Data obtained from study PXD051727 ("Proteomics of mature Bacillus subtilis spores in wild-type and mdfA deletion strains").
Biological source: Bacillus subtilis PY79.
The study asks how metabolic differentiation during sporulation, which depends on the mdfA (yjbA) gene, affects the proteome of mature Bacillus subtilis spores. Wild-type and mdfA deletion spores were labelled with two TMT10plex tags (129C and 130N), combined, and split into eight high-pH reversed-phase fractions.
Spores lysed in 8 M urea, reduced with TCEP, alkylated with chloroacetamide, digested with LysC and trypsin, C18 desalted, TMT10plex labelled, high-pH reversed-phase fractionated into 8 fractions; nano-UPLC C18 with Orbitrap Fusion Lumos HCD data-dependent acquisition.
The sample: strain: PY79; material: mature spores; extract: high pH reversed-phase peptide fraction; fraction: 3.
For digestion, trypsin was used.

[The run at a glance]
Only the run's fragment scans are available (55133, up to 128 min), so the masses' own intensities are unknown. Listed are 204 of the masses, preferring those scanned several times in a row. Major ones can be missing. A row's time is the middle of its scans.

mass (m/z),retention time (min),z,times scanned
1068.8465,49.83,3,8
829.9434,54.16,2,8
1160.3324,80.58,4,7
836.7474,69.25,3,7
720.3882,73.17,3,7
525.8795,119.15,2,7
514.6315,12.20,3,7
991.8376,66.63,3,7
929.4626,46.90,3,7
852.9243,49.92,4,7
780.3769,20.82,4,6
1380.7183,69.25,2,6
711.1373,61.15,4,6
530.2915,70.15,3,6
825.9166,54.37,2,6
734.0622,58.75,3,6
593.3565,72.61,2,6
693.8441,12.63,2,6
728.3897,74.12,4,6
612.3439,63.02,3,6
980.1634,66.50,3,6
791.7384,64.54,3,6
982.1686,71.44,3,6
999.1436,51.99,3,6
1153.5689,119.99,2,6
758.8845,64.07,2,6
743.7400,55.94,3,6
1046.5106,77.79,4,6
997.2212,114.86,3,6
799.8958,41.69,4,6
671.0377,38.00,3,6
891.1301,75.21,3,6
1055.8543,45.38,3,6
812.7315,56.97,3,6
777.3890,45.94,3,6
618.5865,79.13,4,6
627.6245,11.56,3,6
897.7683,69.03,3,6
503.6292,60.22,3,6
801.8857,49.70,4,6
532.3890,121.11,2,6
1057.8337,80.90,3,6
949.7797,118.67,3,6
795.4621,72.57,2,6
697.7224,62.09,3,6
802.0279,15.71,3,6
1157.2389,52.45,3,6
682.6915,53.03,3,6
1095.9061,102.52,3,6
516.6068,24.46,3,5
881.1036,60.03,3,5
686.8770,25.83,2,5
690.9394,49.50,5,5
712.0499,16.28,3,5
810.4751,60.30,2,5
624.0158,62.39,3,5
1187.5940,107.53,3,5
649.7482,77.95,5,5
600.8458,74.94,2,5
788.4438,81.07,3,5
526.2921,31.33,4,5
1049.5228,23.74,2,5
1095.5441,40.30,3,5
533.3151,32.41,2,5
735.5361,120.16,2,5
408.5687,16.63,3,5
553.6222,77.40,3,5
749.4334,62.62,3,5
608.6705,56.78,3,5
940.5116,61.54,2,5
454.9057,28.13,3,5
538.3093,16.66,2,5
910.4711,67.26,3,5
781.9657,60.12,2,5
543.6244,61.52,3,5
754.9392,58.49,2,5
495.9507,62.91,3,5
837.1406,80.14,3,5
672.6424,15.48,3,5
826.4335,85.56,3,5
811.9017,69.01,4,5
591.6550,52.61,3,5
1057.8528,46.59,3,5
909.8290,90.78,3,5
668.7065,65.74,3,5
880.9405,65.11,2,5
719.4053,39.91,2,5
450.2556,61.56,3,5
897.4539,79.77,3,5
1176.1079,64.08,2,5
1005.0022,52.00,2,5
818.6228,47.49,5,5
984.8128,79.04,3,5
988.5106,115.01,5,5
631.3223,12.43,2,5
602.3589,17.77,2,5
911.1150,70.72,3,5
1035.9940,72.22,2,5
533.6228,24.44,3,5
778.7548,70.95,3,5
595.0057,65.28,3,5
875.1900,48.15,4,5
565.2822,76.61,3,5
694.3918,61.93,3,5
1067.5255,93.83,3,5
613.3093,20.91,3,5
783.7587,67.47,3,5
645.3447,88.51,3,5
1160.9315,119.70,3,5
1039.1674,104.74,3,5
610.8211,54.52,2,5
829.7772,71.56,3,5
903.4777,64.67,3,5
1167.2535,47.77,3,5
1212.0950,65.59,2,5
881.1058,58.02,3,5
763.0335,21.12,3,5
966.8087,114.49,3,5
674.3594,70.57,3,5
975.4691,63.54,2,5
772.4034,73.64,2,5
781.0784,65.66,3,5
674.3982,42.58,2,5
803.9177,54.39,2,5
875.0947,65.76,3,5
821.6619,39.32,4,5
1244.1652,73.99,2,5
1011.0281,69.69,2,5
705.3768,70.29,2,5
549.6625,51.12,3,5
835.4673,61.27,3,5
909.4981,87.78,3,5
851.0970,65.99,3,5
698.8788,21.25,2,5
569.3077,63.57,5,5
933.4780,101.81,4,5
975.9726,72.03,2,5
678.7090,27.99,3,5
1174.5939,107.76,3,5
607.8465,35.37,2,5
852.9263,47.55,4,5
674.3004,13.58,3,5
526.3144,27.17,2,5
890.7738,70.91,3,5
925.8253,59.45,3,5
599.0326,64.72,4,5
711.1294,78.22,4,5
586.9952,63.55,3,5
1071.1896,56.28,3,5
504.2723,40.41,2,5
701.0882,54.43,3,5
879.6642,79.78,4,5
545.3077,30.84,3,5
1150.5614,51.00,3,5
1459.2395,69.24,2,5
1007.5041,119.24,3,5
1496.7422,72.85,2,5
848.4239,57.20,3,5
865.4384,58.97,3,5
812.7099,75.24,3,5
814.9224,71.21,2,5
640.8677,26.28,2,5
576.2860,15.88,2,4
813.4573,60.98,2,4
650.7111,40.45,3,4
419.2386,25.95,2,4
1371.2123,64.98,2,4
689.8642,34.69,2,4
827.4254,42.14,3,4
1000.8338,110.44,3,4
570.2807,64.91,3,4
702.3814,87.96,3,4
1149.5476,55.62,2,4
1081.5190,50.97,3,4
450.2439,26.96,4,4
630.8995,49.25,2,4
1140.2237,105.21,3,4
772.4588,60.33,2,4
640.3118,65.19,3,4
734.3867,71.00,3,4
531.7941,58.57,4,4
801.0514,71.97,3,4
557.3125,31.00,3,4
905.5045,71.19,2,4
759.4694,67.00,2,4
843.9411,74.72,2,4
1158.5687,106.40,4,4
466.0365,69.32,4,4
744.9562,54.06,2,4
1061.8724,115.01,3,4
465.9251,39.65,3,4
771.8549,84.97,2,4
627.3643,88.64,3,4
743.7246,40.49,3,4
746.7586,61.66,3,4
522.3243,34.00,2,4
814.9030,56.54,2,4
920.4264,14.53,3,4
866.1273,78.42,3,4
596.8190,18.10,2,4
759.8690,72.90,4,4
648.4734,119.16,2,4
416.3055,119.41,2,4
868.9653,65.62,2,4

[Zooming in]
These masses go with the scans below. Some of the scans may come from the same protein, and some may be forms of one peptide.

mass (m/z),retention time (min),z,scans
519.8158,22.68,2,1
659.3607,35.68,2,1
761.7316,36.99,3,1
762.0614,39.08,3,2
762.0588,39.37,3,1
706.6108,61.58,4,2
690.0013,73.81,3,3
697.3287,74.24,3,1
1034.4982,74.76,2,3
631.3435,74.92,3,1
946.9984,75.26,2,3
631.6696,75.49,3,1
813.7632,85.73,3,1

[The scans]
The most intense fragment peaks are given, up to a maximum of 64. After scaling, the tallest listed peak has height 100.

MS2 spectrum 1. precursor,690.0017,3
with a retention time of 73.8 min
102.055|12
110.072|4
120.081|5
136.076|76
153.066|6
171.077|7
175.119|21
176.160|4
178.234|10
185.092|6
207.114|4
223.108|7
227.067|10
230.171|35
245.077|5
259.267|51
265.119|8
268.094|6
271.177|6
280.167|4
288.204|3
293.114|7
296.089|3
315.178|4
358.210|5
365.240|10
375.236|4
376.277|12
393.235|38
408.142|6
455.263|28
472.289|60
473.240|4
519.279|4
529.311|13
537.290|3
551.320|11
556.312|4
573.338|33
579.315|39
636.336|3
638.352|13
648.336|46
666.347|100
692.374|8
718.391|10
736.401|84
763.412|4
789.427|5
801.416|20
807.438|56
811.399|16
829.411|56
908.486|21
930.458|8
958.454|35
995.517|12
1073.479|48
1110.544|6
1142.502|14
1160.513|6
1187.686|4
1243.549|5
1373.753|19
Peak labels:
y1 175.119
y2 288.204
y3 375.236
y4 472.289
y5 573.338
y6 736.401
y7 807.438
y8 908.486
y9 995.517
y10 1110.544
b1 393.235
b2 579.315
b3 666.347
b4 829.411
b5 958.454
b6 1073.479
b7 1160.513
y2-NH3 271.177
y3-NH3 358.210
y4-NH3 455.263
y5-NH3 556.312
y6-H2O 718.391
y7-H2O 789.427
b3-H2O 648.336
b4-H2O 811.399
b7-H2O 1142.502
b8-H2O 1243.549
a1 365.240
a2 551.320
a3 638.352
a4 801.416
a5 930.458
int(PS) 185.092
int(ED-H2O) 227.067
int(ED) 245.077
int(YT) 265.119
int(YE) 293.114
int(YED) 408.142
immonium E 102.055
immonium Y 136.076
tag ion 230.171
Rank 1: [TMT6plex]-YWSYEDSTAYTPSIR
Chance of being right: 0.99
Protein: Uncharacterized protein YhbB (yhbB, O31589)

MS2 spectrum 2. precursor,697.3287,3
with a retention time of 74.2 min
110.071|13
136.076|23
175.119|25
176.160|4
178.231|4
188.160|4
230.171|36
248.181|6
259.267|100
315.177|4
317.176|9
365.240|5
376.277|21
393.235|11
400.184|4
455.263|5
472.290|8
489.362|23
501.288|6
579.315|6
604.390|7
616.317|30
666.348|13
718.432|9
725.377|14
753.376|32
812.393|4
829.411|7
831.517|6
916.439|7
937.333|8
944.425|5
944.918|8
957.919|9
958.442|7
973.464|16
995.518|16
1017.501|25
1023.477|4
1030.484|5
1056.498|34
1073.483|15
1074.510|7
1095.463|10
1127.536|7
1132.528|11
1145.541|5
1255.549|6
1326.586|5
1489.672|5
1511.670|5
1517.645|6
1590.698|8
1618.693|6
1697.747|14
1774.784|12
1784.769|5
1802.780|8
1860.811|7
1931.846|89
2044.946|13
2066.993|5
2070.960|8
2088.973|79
Against scan 1, this peptide measures about 21.98 Da heavier. The peaks in common include scan 1's b1, b2, b3, b4, y1, y4 and y9. Shifted by that mass: scan 1's b6 to 1095.463, y10 to 1132.528.
Peak labels:
y1 175.119
y4 472.290
y9 995.518
y10 1132.528
y13 1511.670
y14 1697.747
b1 393.235
b2 579.315
b3 666.348
b4 829.411
b6 1095.463
b10 1517.645
b11 1618.693
b13 1802.780
y4-NH3 455.263
b13-H2O 1784.769
a1 365.240
a11 1590.698
a13 1774.784
immonium Y 136.076
tag ion 230.171
Rank 1: [TMT6plex]-YWSYEDSTAYTPSIR with a sodium ion in place of a proton (+21.982 Da) (unlocalised)
Chance of being right: 0.90
Protein: Uncharacterized protein YhbB (yhbB, O31589)

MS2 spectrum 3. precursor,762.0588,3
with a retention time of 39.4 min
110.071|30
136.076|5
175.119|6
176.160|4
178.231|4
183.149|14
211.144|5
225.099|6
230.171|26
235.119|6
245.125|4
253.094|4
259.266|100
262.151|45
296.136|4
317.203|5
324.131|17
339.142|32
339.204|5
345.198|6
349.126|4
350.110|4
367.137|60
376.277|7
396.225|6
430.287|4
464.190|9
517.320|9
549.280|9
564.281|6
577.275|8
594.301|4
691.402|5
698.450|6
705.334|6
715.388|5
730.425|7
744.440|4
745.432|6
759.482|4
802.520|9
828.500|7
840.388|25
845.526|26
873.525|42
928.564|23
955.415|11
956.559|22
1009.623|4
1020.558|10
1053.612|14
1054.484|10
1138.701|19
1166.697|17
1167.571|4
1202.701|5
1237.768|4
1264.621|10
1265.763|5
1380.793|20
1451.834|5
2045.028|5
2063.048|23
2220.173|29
Peak labels:
y1 175.119
y2 262.151
y7 840.388
y8 955.415
y9 1054.484
y10 1167.571
y11 1264.621
b1 345.198
b3 759.482
b4 873.525
b5 1020.558
y2-NH3 245.125
b5-CH4SO 956.559
b6-CH4SO 1053.612
b7-CH4SO 1166.697
b8-CH4SO 1265.763
b9-CH4SO 1380.793
b10-CH4SO 1451.834
a1 317.203
a4 845.526
immonium Y 136.076
tag ion 230.171
Rank 1: [TMT6plex]-DK[TMT6plex]GNM[Oxidation]PLVN[Deamidated]AQTYDSR
Chance of being right: 0.99
Protein: Uncharacterized protein YhbB (yhbB, O31589)

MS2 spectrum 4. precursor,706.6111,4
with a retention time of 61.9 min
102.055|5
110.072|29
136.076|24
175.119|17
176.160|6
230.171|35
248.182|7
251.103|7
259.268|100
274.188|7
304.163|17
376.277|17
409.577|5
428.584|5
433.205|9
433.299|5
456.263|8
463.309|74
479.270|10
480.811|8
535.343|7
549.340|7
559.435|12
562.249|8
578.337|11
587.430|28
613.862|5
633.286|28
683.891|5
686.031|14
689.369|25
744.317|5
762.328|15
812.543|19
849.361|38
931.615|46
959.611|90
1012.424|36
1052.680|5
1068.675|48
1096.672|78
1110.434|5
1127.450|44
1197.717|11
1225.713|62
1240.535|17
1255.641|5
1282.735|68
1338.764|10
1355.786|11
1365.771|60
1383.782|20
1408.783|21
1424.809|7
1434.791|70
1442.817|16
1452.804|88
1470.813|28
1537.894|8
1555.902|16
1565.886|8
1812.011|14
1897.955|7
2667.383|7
Peak labels:
y1 175.119
y2 304.163
y3 433.205
y4 562.249
y5 633.286
y6 762.328
y7 849.361
y8 1012.424
y9 1127.450
y10 1240.535
b1 587.430
b4 812.543
b5 959.611
b6 1096.672
b7 1225.713
b8 1282.735
b9 1383.782
b10 1470.813
b13 1812.011
y6-H2O 744.317
y9-NH3 1110.434
b9-H2O 1365.771
b10-H2O 1452.804
b11-H2O 1565.886
a1 559.435
a5 931.615
a6 1068.675
a7 1197.717
a9 1355.786
a10 1442.817
int(YS) 251.103
immonium E 102.055
immonium H 110.072
immonium Y 136.076
tag ion 230.171
Rank 1: [TMT6plex]-K[TMT6plex]PAGFHEGTSIIDYSEAEEER
Chance of being right: 0.99
Protein: Uncharacterized protein YhbB (yhbB, O31589)

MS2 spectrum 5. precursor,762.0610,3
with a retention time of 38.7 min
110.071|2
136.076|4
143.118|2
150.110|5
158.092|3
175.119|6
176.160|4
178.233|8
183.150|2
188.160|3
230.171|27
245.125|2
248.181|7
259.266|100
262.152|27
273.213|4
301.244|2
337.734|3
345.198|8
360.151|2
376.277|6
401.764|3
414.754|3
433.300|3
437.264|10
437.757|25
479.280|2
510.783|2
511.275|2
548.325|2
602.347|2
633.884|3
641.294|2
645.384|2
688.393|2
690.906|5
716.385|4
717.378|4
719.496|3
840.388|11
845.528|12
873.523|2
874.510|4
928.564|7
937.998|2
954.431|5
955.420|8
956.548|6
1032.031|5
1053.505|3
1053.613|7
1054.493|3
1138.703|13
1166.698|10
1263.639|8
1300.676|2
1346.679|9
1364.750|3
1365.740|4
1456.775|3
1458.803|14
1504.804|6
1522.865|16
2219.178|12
Same precursor as scan 3. A modification may sit on another residue here, which would move the fragments between the two sites. Recurring here: scan 3's b1, y1, y2 and y7.
Peak labels:
y1 175.119
y2 262.152
y5 641.294
y7 840.388
y8 954.431
y9 1053.505
y11 1263.639
b1 345.198
b4 874.510
b4++ 437.757
b5++ 511.275
y1-NH3 158.092
y2-NH3 245.125
y3-NH3 360.151
y12-CH4SO 1346.679
immonium Y 136.076
tag ion 230.171
Rank 1: [TMT6plex]-DK[TMT6plex]GN[Deamidated]M[Oxidation]PLVNAQTYDSR
Chance of being right: 0.90
Other possibilities: [TMT6plex]-DK[TMT6plex]GNM[Oxidation]PLVNAQTYDSR selected as M+1 - 0.10
Protein: Uncharacterized protein YhbB (yhbB, O31589)

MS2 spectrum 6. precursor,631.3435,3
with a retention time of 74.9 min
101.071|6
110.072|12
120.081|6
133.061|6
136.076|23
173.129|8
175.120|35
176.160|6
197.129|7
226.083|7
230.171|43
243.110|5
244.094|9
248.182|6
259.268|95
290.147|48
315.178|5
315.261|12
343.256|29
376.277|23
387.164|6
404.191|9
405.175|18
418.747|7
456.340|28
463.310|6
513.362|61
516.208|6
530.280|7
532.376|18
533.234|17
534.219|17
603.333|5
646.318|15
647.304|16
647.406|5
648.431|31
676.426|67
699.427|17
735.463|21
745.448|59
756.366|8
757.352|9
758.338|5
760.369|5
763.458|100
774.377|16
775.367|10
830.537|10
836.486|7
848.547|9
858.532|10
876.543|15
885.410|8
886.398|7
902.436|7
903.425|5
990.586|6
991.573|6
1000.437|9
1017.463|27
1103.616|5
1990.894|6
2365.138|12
Peak labels:
y1 175.120
y2 290.147
y3 404.191
y4 533.234
y5 646.318
y6 774.377
y7 902.436
b1 343.256
b2 456.340
b3 513.362
b4 676.426
b5 763.458
b6 876.543
b7 990.586
y3-NH3 387.164
y4-NH3 516.208
y6-H2O 756.366
y6-NH3 757.352
y7-NH3 885.410
b5-H2O 745.448
b6-H2O 858.532
a1 315.261
a4 648.431
a5 735.463
a6 848.547
int(EN-H2O) 226.083
int(NQ) 243.110
int(EN) 244.094
immonium Q 101.071
immonium Y 136.076
tag ion 230.171
Rank 1: [TMT6plex]-LLGYSINQQIENDR
Chance of being right: 0.99
Protein: Global transcriptional regulator CodY (codY, P39779)

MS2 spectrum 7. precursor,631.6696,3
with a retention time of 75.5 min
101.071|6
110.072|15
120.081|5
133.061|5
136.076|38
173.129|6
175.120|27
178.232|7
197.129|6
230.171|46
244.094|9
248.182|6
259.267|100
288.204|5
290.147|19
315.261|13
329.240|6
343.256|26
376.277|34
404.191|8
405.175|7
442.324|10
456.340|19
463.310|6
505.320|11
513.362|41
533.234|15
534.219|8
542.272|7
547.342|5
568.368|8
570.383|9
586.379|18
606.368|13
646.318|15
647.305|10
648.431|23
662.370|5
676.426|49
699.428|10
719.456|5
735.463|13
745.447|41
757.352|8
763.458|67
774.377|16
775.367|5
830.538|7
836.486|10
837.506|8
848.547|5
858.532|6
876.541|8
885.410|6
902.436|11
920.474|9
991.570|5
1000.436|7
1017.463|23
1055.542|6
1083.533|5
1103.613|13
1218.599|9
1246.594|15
Compared with scan 6, the neutral mass is about 0.98 Da heavier. The peaks in common include scan 6's b6, y1, y2, y3, y4, y5, y6 and y7. Shifted by that mass: scan 6's b7 to 991.570.
Peak labels:
y1 175.120
y2 290.147
y3 404.191
y4 533.234
y5 646.318
y6 774.377
y7 902.436
y8 1017.463
b1 343.256
b2 456.340
b3 513.362
b4 676.426
b5 763.458
b6 876.541
b7 991.570
y6-NH3 757.352
y7-NH3 885.410
y8-NH3 1000.436
b5-H2O 745.447
b6-H2O 858.532
a1 315.261
a4 648.431
a5 735.463
a6 848.547
int(N[Deamidated]Q) 244.094
immonium Q 101.071
immonium Y 136.076
tag ion 230.171
Rank 1: [TMT6plex]-LLGYSIN[Deamidated]QQIENDR
Chance of being right: 0.99
Protein: Global transcriptional regulator CodY (codY, P39779)

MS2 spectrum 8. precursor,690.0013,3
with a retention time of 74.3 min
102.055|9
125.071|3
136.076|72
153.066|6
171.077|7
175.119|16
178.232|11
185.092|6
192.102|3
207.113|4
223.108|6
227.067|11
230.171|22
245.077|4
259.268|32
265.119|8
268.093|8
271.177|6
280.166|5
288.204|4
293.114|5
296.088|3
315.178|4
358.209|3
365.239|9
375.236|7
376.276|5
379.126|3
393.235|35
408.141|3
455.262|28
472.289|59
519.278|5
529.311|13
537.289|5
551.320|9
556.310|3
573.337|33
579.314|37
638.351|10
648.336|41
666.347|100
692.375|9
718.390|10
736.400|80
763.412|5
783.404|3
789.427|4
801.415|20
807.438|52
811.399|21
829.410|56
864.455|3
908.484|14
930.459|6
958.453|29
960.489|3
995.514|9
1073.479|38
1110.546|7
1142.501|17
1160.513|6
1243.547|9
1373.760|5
Same precursor as scan 1. Shared peaks include that scan's y3, y4, y5, y6, y7, y8, y9 and y10.
Peak labels:
y1 175.119
y2 288.204
y3 375.236
y4 472.289
y5 573.337
y6 736.400
y7 807.438
y8 908.484
y9 995.514
y10 1110.546
b1 393.235
b2 579.314
b3 666.347
b4 829.410
b5 958.453
b6 1073.479
b7 1160.513
y2-NH3 271.177
y3-NH3 358.209
y4-NH3 455.262
y5-NH3 556.310
y6-H2O 718.390
y7-H2O 789.427
b3-H2O 648.336
b4-H2O 811.399
b7-H2O 1142.501
b8-H2O 1243.547
a1 365.239
a2 551.320
a3 638.351
a4 801.415
a5 930.459
int(PS) 185.092
int(ED-H2O) 227.067
int(ED) 245.077
int(YT) 265.119
int(YE) 293.114
int(YED) 408.141
immonium E 102.055
immonium Y 136.076
tag ion 230.171
Rank 1: [TMT6plex]-YWSYEDSTAYTPSIR
Chance of being right: 0.99
Protein: Uncharacterized protein YhbB (yhbB, O31589)

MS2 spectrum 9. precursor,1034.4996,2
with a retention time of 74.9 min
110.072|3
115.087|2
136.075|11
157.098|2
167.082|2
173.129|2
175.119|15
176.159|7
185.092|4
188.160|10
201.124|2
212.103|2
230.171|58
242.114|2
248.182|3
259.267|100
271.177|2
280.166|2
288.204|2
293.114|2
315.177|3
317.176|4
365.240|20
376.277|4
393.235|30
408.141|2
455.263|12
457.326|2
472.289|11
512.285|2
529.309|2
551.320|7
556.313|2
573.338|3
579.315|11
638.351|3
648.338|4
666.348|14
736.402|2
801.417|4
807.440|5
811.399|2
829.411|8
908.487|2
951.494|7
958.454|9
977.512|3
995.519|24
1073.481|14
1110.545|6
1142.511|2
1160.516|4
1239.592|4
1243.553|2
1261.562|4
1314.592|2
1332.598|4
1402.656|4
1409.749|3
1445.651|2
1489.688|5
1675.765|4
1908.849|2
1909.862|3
Same neutral mass as scan 1, in a different charge state. Recurring here: scan 1's y2, y4, y5, y6, y7, y8, y9 and y10.
Peak labels:
y1 175.119
y2 288.204
y4 472.289
y5 573.338
y6 736.402
y7 807.440
y8 908.487
y9 995.519
y10 1110.545
y11 1239.592
y12 1402.656
y13 1489.688
y14 1675.765
b1 393.235
b2 579.315
b3 666.348
b4 829.411
b5 958.454
b6 1073.481
b7 1160.516
b8 1261.562
b9 1332.598
y2-NH3 271.177
y4-NH3 455.263
y5-NH3 556.313
y9-H2O 977.512
b3-H2O 648.338
b4-H2O 811.399
b7-H2O 1142.511
b8-H2O 1243.553
b9-H2O 1314.592
a1 365.240
a2 551.320
a3 638.351
a4 801.417
int(PS-CO) 157.098
int(PS-H2O) 167.082
int(SI-CO) 173.129
int(PS) 185.092
int(SI) 201.124
int(YE) 293.114
int(YED) 408.141
immonium Y 136.075
tag ion 230.171
Rank 1: [TMT6plex]-YWSYEDSTAYTPSIR
Chance of being right: 0.99
Protein: Uncharacterized protein YhbB (yhbB, O31589)

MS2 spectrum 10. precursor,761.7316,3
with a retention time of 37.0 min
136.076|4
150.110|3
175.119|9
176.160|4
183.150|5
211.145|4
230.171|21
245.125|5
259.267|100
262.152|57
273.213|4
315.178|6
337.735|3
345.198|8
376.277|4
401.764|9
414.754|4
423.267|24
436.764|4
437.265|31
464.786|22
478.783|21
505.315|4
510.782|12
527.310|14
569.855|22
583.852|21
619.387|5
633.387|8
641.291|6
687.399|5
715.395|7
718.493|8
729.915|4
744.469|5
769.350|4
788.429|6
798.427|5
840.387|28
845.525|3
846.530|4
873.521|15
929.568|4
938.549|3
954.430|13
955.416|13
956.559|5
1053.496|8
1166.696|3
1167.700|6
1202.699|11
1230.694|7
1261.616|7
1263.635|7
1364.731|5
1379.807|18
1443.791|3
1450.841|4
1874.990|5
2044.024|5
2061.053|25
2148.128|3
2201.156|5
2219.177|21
Against scan 3, the neutral mass is about 0.98 Da lighter. The peaks in common include that scan's b1, b4, y1, y2 and y7. Moved by the same mass: scan 3's y8 to 954.430, y9 to 1053.496, y11 to 1263.635.
Peak labels:
y1 175.119
y2 262.152
y5 641.291
y6 769.350
y7 840.387
y8 954.430
y9 1053.496
y11 1263.635
b1 345.198
b4 873.521
b4++ 437.265
b5++ 510.782
b7 1230.694
y2-NH3 245.125
y15-CH4SO 1874.990
b5-CH4SO 956.559
b7-CH4SO 1166.696
b9-CH4SO 1379.807
b10-CH4SO 1450.841
a4 845.525
a7 1202.699
immonium Y 136.076
tag ion 230.171
Rank 1: [TMT6plex]-DK[TMT6plex]GNM[Oxidation]PLVNAQTYDSR
Chance of being right: 0.99
Protein: Uncharacterized protein YhbB (yhbB, O31589)

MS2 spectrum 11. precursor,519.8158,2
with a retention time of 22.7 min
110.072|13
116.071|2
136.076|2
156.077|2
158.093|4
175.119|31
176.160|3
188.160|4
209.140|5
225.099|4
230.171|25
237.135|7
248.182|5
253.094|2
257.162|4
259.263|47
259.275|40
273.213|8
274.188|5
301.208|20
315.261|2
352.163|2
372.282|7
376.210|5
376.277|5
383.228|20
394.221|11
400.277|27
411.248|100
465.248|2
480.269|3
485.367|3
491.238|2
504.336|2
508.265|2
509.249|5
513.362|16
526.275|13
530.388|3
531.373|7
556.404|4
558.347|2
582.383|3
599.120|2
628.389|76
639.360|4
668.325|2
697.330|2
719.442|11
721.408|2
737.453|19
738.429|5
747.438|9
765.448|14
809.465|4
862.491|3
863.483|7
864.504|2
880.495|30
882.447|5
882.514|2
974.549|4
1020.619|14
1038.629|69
Peak labels:
y1 175.119
y2 274.188
y3 411.248
y4 526.275
y5 639.360
y6 738.429
b1 301.208
b2 400.277
b3 513.362
b4 628.389
b5 765.448
b5++ 383.228
y1-NH3 158.093
y2-NH3 257.162
y3-NH3 394.221
y4-H2O 508.265
y4-NH3 509.249
y6-NH3 721.408
b5-H2O 747.438
a1 273.213
a2 372.282
a3 485.367
a5 737.453
precursor 1038.629
int(HV-CO) 209.140
int(N[Deamidated]H-CO) 225.099
int(HV) 237.135
int(N[Deamidated]H) 253.094
int(N[Deamidated]HV) 352.163
int(VIN[Deamidated]H) 465.248
immonium H 110.072
tag ion 230.171
Rank 1: [TMT6plex]-AVIN[Deamidated]HVR
Chance of being right: 0.99
Protein: Uncharacterized protein YhbB (yhbB, O31589)

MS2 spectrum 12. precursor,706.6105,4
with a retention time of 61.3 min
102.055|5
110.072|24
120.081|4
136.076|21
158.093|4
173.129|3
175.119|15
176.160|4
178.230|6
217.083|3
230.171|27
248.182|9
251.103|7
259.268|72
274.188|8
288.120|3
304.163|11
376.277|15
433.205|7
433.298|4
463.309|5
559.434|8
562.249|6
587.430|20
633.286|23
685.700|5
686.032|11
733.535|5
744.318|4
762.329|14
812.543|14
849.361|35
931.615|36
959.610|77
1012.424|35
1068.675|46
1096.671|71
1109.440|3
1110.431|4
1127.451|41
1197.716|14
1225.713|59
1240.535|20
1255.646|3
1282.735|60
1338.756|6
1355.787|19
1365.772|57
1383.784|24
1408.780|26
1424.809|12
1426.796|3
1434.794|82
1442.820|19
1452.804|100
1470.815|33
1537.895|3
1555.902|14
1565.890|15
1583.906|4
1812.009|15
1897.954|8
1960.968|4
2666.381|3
Same precursor as scan 4. Shared peaks include that scan's y3, y4, y5, y6, y7, y8, y9 and y10.
Peak labels:
y1 175.119
y2 304.163
y3 433.205
y4 562.249
y5 633.286
y6 762.329
y7 849.361
y8 1012.424
y9 1127.451
y10 1240.535
b1 587.430
b4 812.543
b5 959.610
b6 1096.671
b7 1225.713
b8 1282.735
b9 1383.784
b10 1470.815
b11 1583.906
b13 1812.009
y1-NH3 158.093
y6-H2O 744.318
y9-H2O 1109.440
y9-NH3 1110.431
b9-H2O 1365.772
b10-H2O 1452.804
b11-H2O 1565.890
a1 559.434
a5 931.615
a6 1068.675
a7 1197.716
a9 1355.787
a10 1442.820
a11 1555.902
int(SE) 217.083
int(YS) 251.103
int(EGT) 288.120
immonium E 102.055
immonium H 110.072
immonium F 120.081
immonium Y 136.076
tag ion 230.171
Rank 1: [TMT6plex]-K[TMT6plex]PAGFHEGTSIIDYSEAEEER
Chance of being right: 0.99
Protein: Uncharacterized protein YhbB (yhbB, O31589)

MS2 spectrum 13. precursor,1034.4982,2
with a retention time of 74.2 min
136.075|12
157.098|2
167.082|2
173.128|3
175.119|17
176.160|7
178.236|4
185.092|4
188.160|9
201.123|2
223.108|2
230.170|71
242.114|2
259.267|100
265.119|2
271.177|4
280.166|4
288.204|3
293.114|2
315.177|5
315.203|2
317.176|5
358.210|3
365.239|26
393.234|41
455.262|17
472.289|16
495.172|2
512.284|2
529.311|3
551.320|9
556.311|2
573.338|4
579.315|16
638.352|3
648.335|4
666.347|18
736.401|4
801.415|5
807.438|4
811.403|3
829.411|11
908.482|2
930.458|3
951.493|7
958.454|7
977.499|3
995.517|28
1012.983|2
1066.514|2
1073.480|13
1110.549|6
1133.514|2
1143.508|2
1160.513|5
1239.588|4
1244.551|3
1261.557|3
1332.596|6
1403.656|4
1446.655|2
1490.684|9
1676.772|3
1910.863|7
The same neutral mass as scan 8, in a different charge state and at about the same time. Recurring here: that scan's y2, y4, y5, y6, y7, y8, y9 and y10.
Peak labels:
y1 175.119
y2 288.204
y4 472.289
y5 573.338
y6 736.401
y7 807.438
y8 908.482
y9 995.517
y10 1110.549
y11 1239.588
b1 393.234
b2 579.315
b3 666.347
b4 829.411
b5 958.454
b6 1073.480
b7 1160.513
b8 1261.557
b9 1332.596
y2-NH3 271.177
y3-NH3 358.210
y4-NH3 455.262
y5-NH3 556.311
y9-H2O 977.499
b3-H2O 648.335
b4-H2O 811.403
a1 365.239
a2 551.320
a3 638.352
a4 801.415
a5 930.458
int(PS-CO) 157.098
int(PS-H2O) 167.082
int(SI-CO) 173.128
int(PS) 185.092
int(SI) 201.123
int(YT) 265.119
int(YE) 293.114
int(SYED) 495.172
immonium Y 136.075
tag ion 230.170
Rank 1: [TMT6plex]-YWSYEDSTAYTPSIR
Chance of being right: 0.99
Protein: Uncharacterized protein YhbB (yhbB, O31589)

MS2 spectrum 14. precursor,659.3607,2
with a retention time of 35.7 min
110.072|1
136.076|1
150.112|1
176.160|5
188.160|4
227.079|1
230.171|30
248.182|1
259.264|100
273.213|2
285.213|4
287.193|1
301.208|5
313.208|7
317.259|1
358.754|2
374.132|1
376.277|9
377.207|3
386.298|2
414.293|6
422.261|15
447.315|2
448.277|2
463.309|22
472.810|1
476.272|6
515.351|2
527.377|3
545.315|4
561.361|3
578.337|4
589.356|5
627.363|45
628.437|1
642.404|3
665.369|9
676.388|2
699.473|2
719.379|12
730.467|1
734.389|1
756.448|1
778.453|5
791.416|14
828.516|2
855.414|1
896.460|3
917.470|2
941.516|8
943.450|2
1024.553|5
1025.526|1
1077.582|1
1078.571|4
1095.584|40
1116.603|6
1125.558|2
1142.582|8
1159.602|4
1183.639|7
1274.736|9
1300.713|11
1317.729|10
Peak labels:
y1 376.277
y2 463.309
y3 578.337
y4 665.369
y5 778.453
y6 941.516
b1 377.207
b5 855.414
b2-CH4SO 476.272
b3-CH4SO 589.356
b4-CH4SO 676.388
b5-CH4SO 791.416
precursor-CH4SO++ 627.363
immonium Y 136.076
tag ion 230.171
Rank 1: [TMT6plex]-M[Oxidation]YLSN[Deamidated]SK[TMT6plex]
Chance of being right: 0.90
Protein: Uncharacterized protein YhbB (yhbB, O31589)

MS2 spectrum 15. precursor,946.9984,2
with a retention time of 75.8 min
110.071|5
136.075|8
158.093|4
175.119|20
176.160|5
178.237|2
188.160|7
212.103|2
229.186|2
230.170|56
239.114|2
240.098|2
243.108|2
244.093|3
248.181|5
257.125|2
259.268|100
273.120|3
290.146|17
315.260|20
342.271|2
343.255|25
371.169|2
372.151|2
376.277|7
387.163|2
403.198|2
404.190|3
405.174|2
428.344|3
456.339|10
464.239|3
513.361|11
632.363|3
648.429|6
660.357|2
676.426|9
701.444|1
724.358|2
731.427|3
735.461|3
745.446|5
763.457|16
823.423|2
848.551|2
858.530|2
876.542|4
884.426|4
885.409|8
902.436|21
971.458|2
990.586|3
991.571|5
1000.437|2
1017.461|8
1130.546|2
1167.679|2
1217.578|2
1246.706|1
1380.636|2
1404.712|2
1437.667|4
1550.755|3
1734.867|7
The same neutral mass as scan 7, at another charge and at about the same time. Recurring here: scan 7's b5, b6, b7, y1, y2, y3, y7 and y8.
Peak labels:
y1 175.119
y2 290.146
y3 404.190
y7 902.436
y8 1017.461
y9 1130.546
y10 1217.578
y11 1380.636
y12 1437.667
y13 1550.755
b1 343.255
b2 456.339
b3 513.361
b4 676.426
b5 763.457
b6 876.542
b7 991.571
y1-NH3 158.093
y2-NH3 273.120
y3-NH3 387.163
y7-H2O 884.426
y7-NH3 885.409
y8-NH3 1000.437
b5-H2O 745.446
b6-H2O 858.530
a1 315.260
a2 428.344
a4 648.429
a5 735.461
a6 848.551
int(N[Deamidated]Q) 244.093
int(QQ) 257.125
int(N[Deamidated]QQ) 372.151
immonium Y 136.075
tag ion 230.170
Rank 1: [TMT6plex]-LLGYSIN[Deamidated]QQIENDR
Chance of being right: 0.98
Protein: Global transcriptional regulator CodY (codY, P39779)

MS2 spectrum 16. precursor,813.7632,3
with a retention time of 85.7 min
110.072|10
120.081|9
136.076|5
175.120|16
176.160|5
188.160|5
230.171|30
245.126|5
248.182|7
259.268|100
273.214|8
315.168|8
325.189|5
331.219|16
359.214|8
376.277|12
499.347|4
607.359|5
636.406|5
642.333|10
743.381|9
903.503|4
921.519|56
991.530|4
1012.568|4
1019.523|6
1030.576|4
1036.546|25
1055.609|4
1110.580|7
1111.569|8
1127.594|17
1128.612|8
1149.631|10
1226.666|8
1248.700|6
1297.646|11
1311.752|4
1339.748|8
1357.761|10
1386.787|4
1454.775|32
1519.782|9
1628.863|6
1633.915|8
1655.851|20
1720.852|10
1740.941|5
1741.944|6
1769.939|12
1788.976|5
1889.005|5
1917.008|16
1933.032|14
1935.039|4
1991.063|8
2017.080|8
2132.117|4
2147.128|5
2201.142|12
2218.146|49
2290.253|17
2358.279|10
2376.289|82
Peak labels:
y1 175.120
y5 607.359
y8 921.519
y9 1036.546
y10 1149.631
y11 1248.700
b1 359.214
y2-NH3 245.126
y8-H2O 903.503
y9-NH3 1019.523
y17-NH3 1917.008
y18-CH4SO 2017.080
b4-CH4SO 642.333
b5-CH4SO 743.381
b7-CH4SO 1012.568
b8-CH4SO 1127.594
b9-CH4SO 1226.666
b10-CH4SO 1339.748
b11-CH4SO 1454.775
b13-CH4SO 1655.851
a1 331.219
int(SNI) 315.168
immonium F 120.081
tag ion 230.171
Rank 1: [TMT6plex]-EM[Oxidation]AETLRDVIDSNIFVVSR
Chance of being right: 0.90
Protein: Global transcriptional regulator CodY (codY, P39779)

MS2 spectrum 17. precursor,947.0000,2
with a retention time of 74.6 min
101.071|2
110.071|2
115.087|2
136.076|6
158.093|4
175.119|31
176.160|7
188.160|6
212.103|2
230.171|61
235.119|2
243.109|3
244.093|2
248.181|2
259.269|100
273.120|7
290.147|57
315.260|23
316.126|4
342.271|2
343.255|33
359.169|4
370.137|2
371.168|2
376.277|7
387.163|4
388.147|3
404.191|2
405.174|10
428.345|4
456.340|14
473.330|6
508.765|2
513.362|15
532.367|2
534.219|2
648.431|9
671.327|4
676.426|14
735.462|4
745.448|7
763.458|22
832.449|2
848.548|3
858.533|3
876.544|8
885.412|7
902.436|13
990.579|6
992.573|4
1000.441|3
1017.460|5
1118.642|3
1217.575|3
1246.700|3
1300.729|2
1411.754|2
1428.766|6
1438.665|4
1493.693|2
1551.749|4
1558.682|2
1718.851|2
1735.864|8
The same neutral mass as scan 7, at another charge. A modification may sit on another residue here, which would move the fragments between the two sites. Shared peaks include that scan's b2, b3, b4, b5, b6, y1, y2 and y8.
Peak labels:
y1 175.119
y2 290.147
y3 405.174
y4 534.219
y8 1017.460
y10 1217.575
b1 343.255
b2 456.340
b3 513.362
b4 676.426
b5 763.458
b6 876.544
b7 990.579
b8 1118.642
b9 1246.700
y1-NH3 158.093
y2-NH3 273.120
y3-H2O 387.163
y3-NH3 388.147
y7-H2O 885.412
y8-NH3 1000.441
b5-H2O 745.448
b6-H2O 858.533
a1 315.260
a2 428.345
a4 648.431
a5 735.462
a6 848.548
int(NQ) 243.109
int(NQQ) 371.168
immonium Q 101.071
immonium Y 136.076
tag ion 230.171
Rank 1: [TMT6plex]-LLGYSINQQIEN[Deamidated]DR
Chance of being right: 0.99
Protein: Global transcriptional regulator CodY (codY, P39779)

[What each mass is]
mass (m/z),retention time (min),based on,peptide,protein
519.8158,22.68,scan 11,[TMT6plex]-AVIN[Deamidated]HVR,yhbB
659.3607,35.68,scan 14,[TMT6plex]-M[Oxidation]YLSN[Deamidated]SK[TMT6plex],yhbB
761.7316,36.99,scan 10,[TMT6plex]-DK[TMT6plex]GNM[Oxidation]PLVNAQTYDSR,yhbB
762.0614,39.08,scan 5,[TMT6plex]-DK[TMT6plex]GN[Deamidated]M[Oxidation]PLVNAQTYDSR,yhbB
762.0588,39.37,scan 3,[TMT6plex]-DK[TMT6plex]GNM[Oxidation]PLVN[Deamidated]AQTYDSR,yhbB
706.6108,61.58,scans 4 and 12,[TMT6plex]-K[TMT6plex]PAGFHEGTSIIDYSEAEEER,yhbB
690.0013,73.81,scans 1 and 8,[TMT6plex]-YWSYEDSTAYTPSIR,yhbB
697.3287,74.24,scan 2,[TMT6plex]-YWSYEDSTAYTPSIR with a sodium ion in place of a proton (+21.982 Da) (unlocalised),yhbB
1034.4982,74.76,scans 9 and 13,[TMT6plex]-YWSYEDSTAYTPSIR,yhbB
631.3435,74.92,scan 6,[TMT6plex]-LLGYSINQQIENDR,codY
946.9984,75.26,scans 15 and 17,[TMT6plex]-LLGYSINQQIEN[Deamidated]DR,codY
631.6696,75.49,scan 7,[TMT6plex]-LLGYSIN[Deamidated]QQIENDR,codY
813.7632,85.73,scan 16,[TMT6plex]-EM[Oxidation]AETLRDVIDSNIFVVSR,codY

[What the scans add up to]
- Scans 1, 2, 3, 4, 5, 8, 9, 10, 11, 12, 13 and 14: 5 peptides of Uncharacterized protein YhbB (yhbB, O31589). These scans cover residues 61-67, 120-140, 220-226, 266-281 and 284-298 of its 311 residues.
- Scans 6, 7, 15, 16 and 17: 2 peptides of Global transcriptional regulator CodY (codY, P39779). These scans cover residues 26-44 and 48-61 of its 259 residues.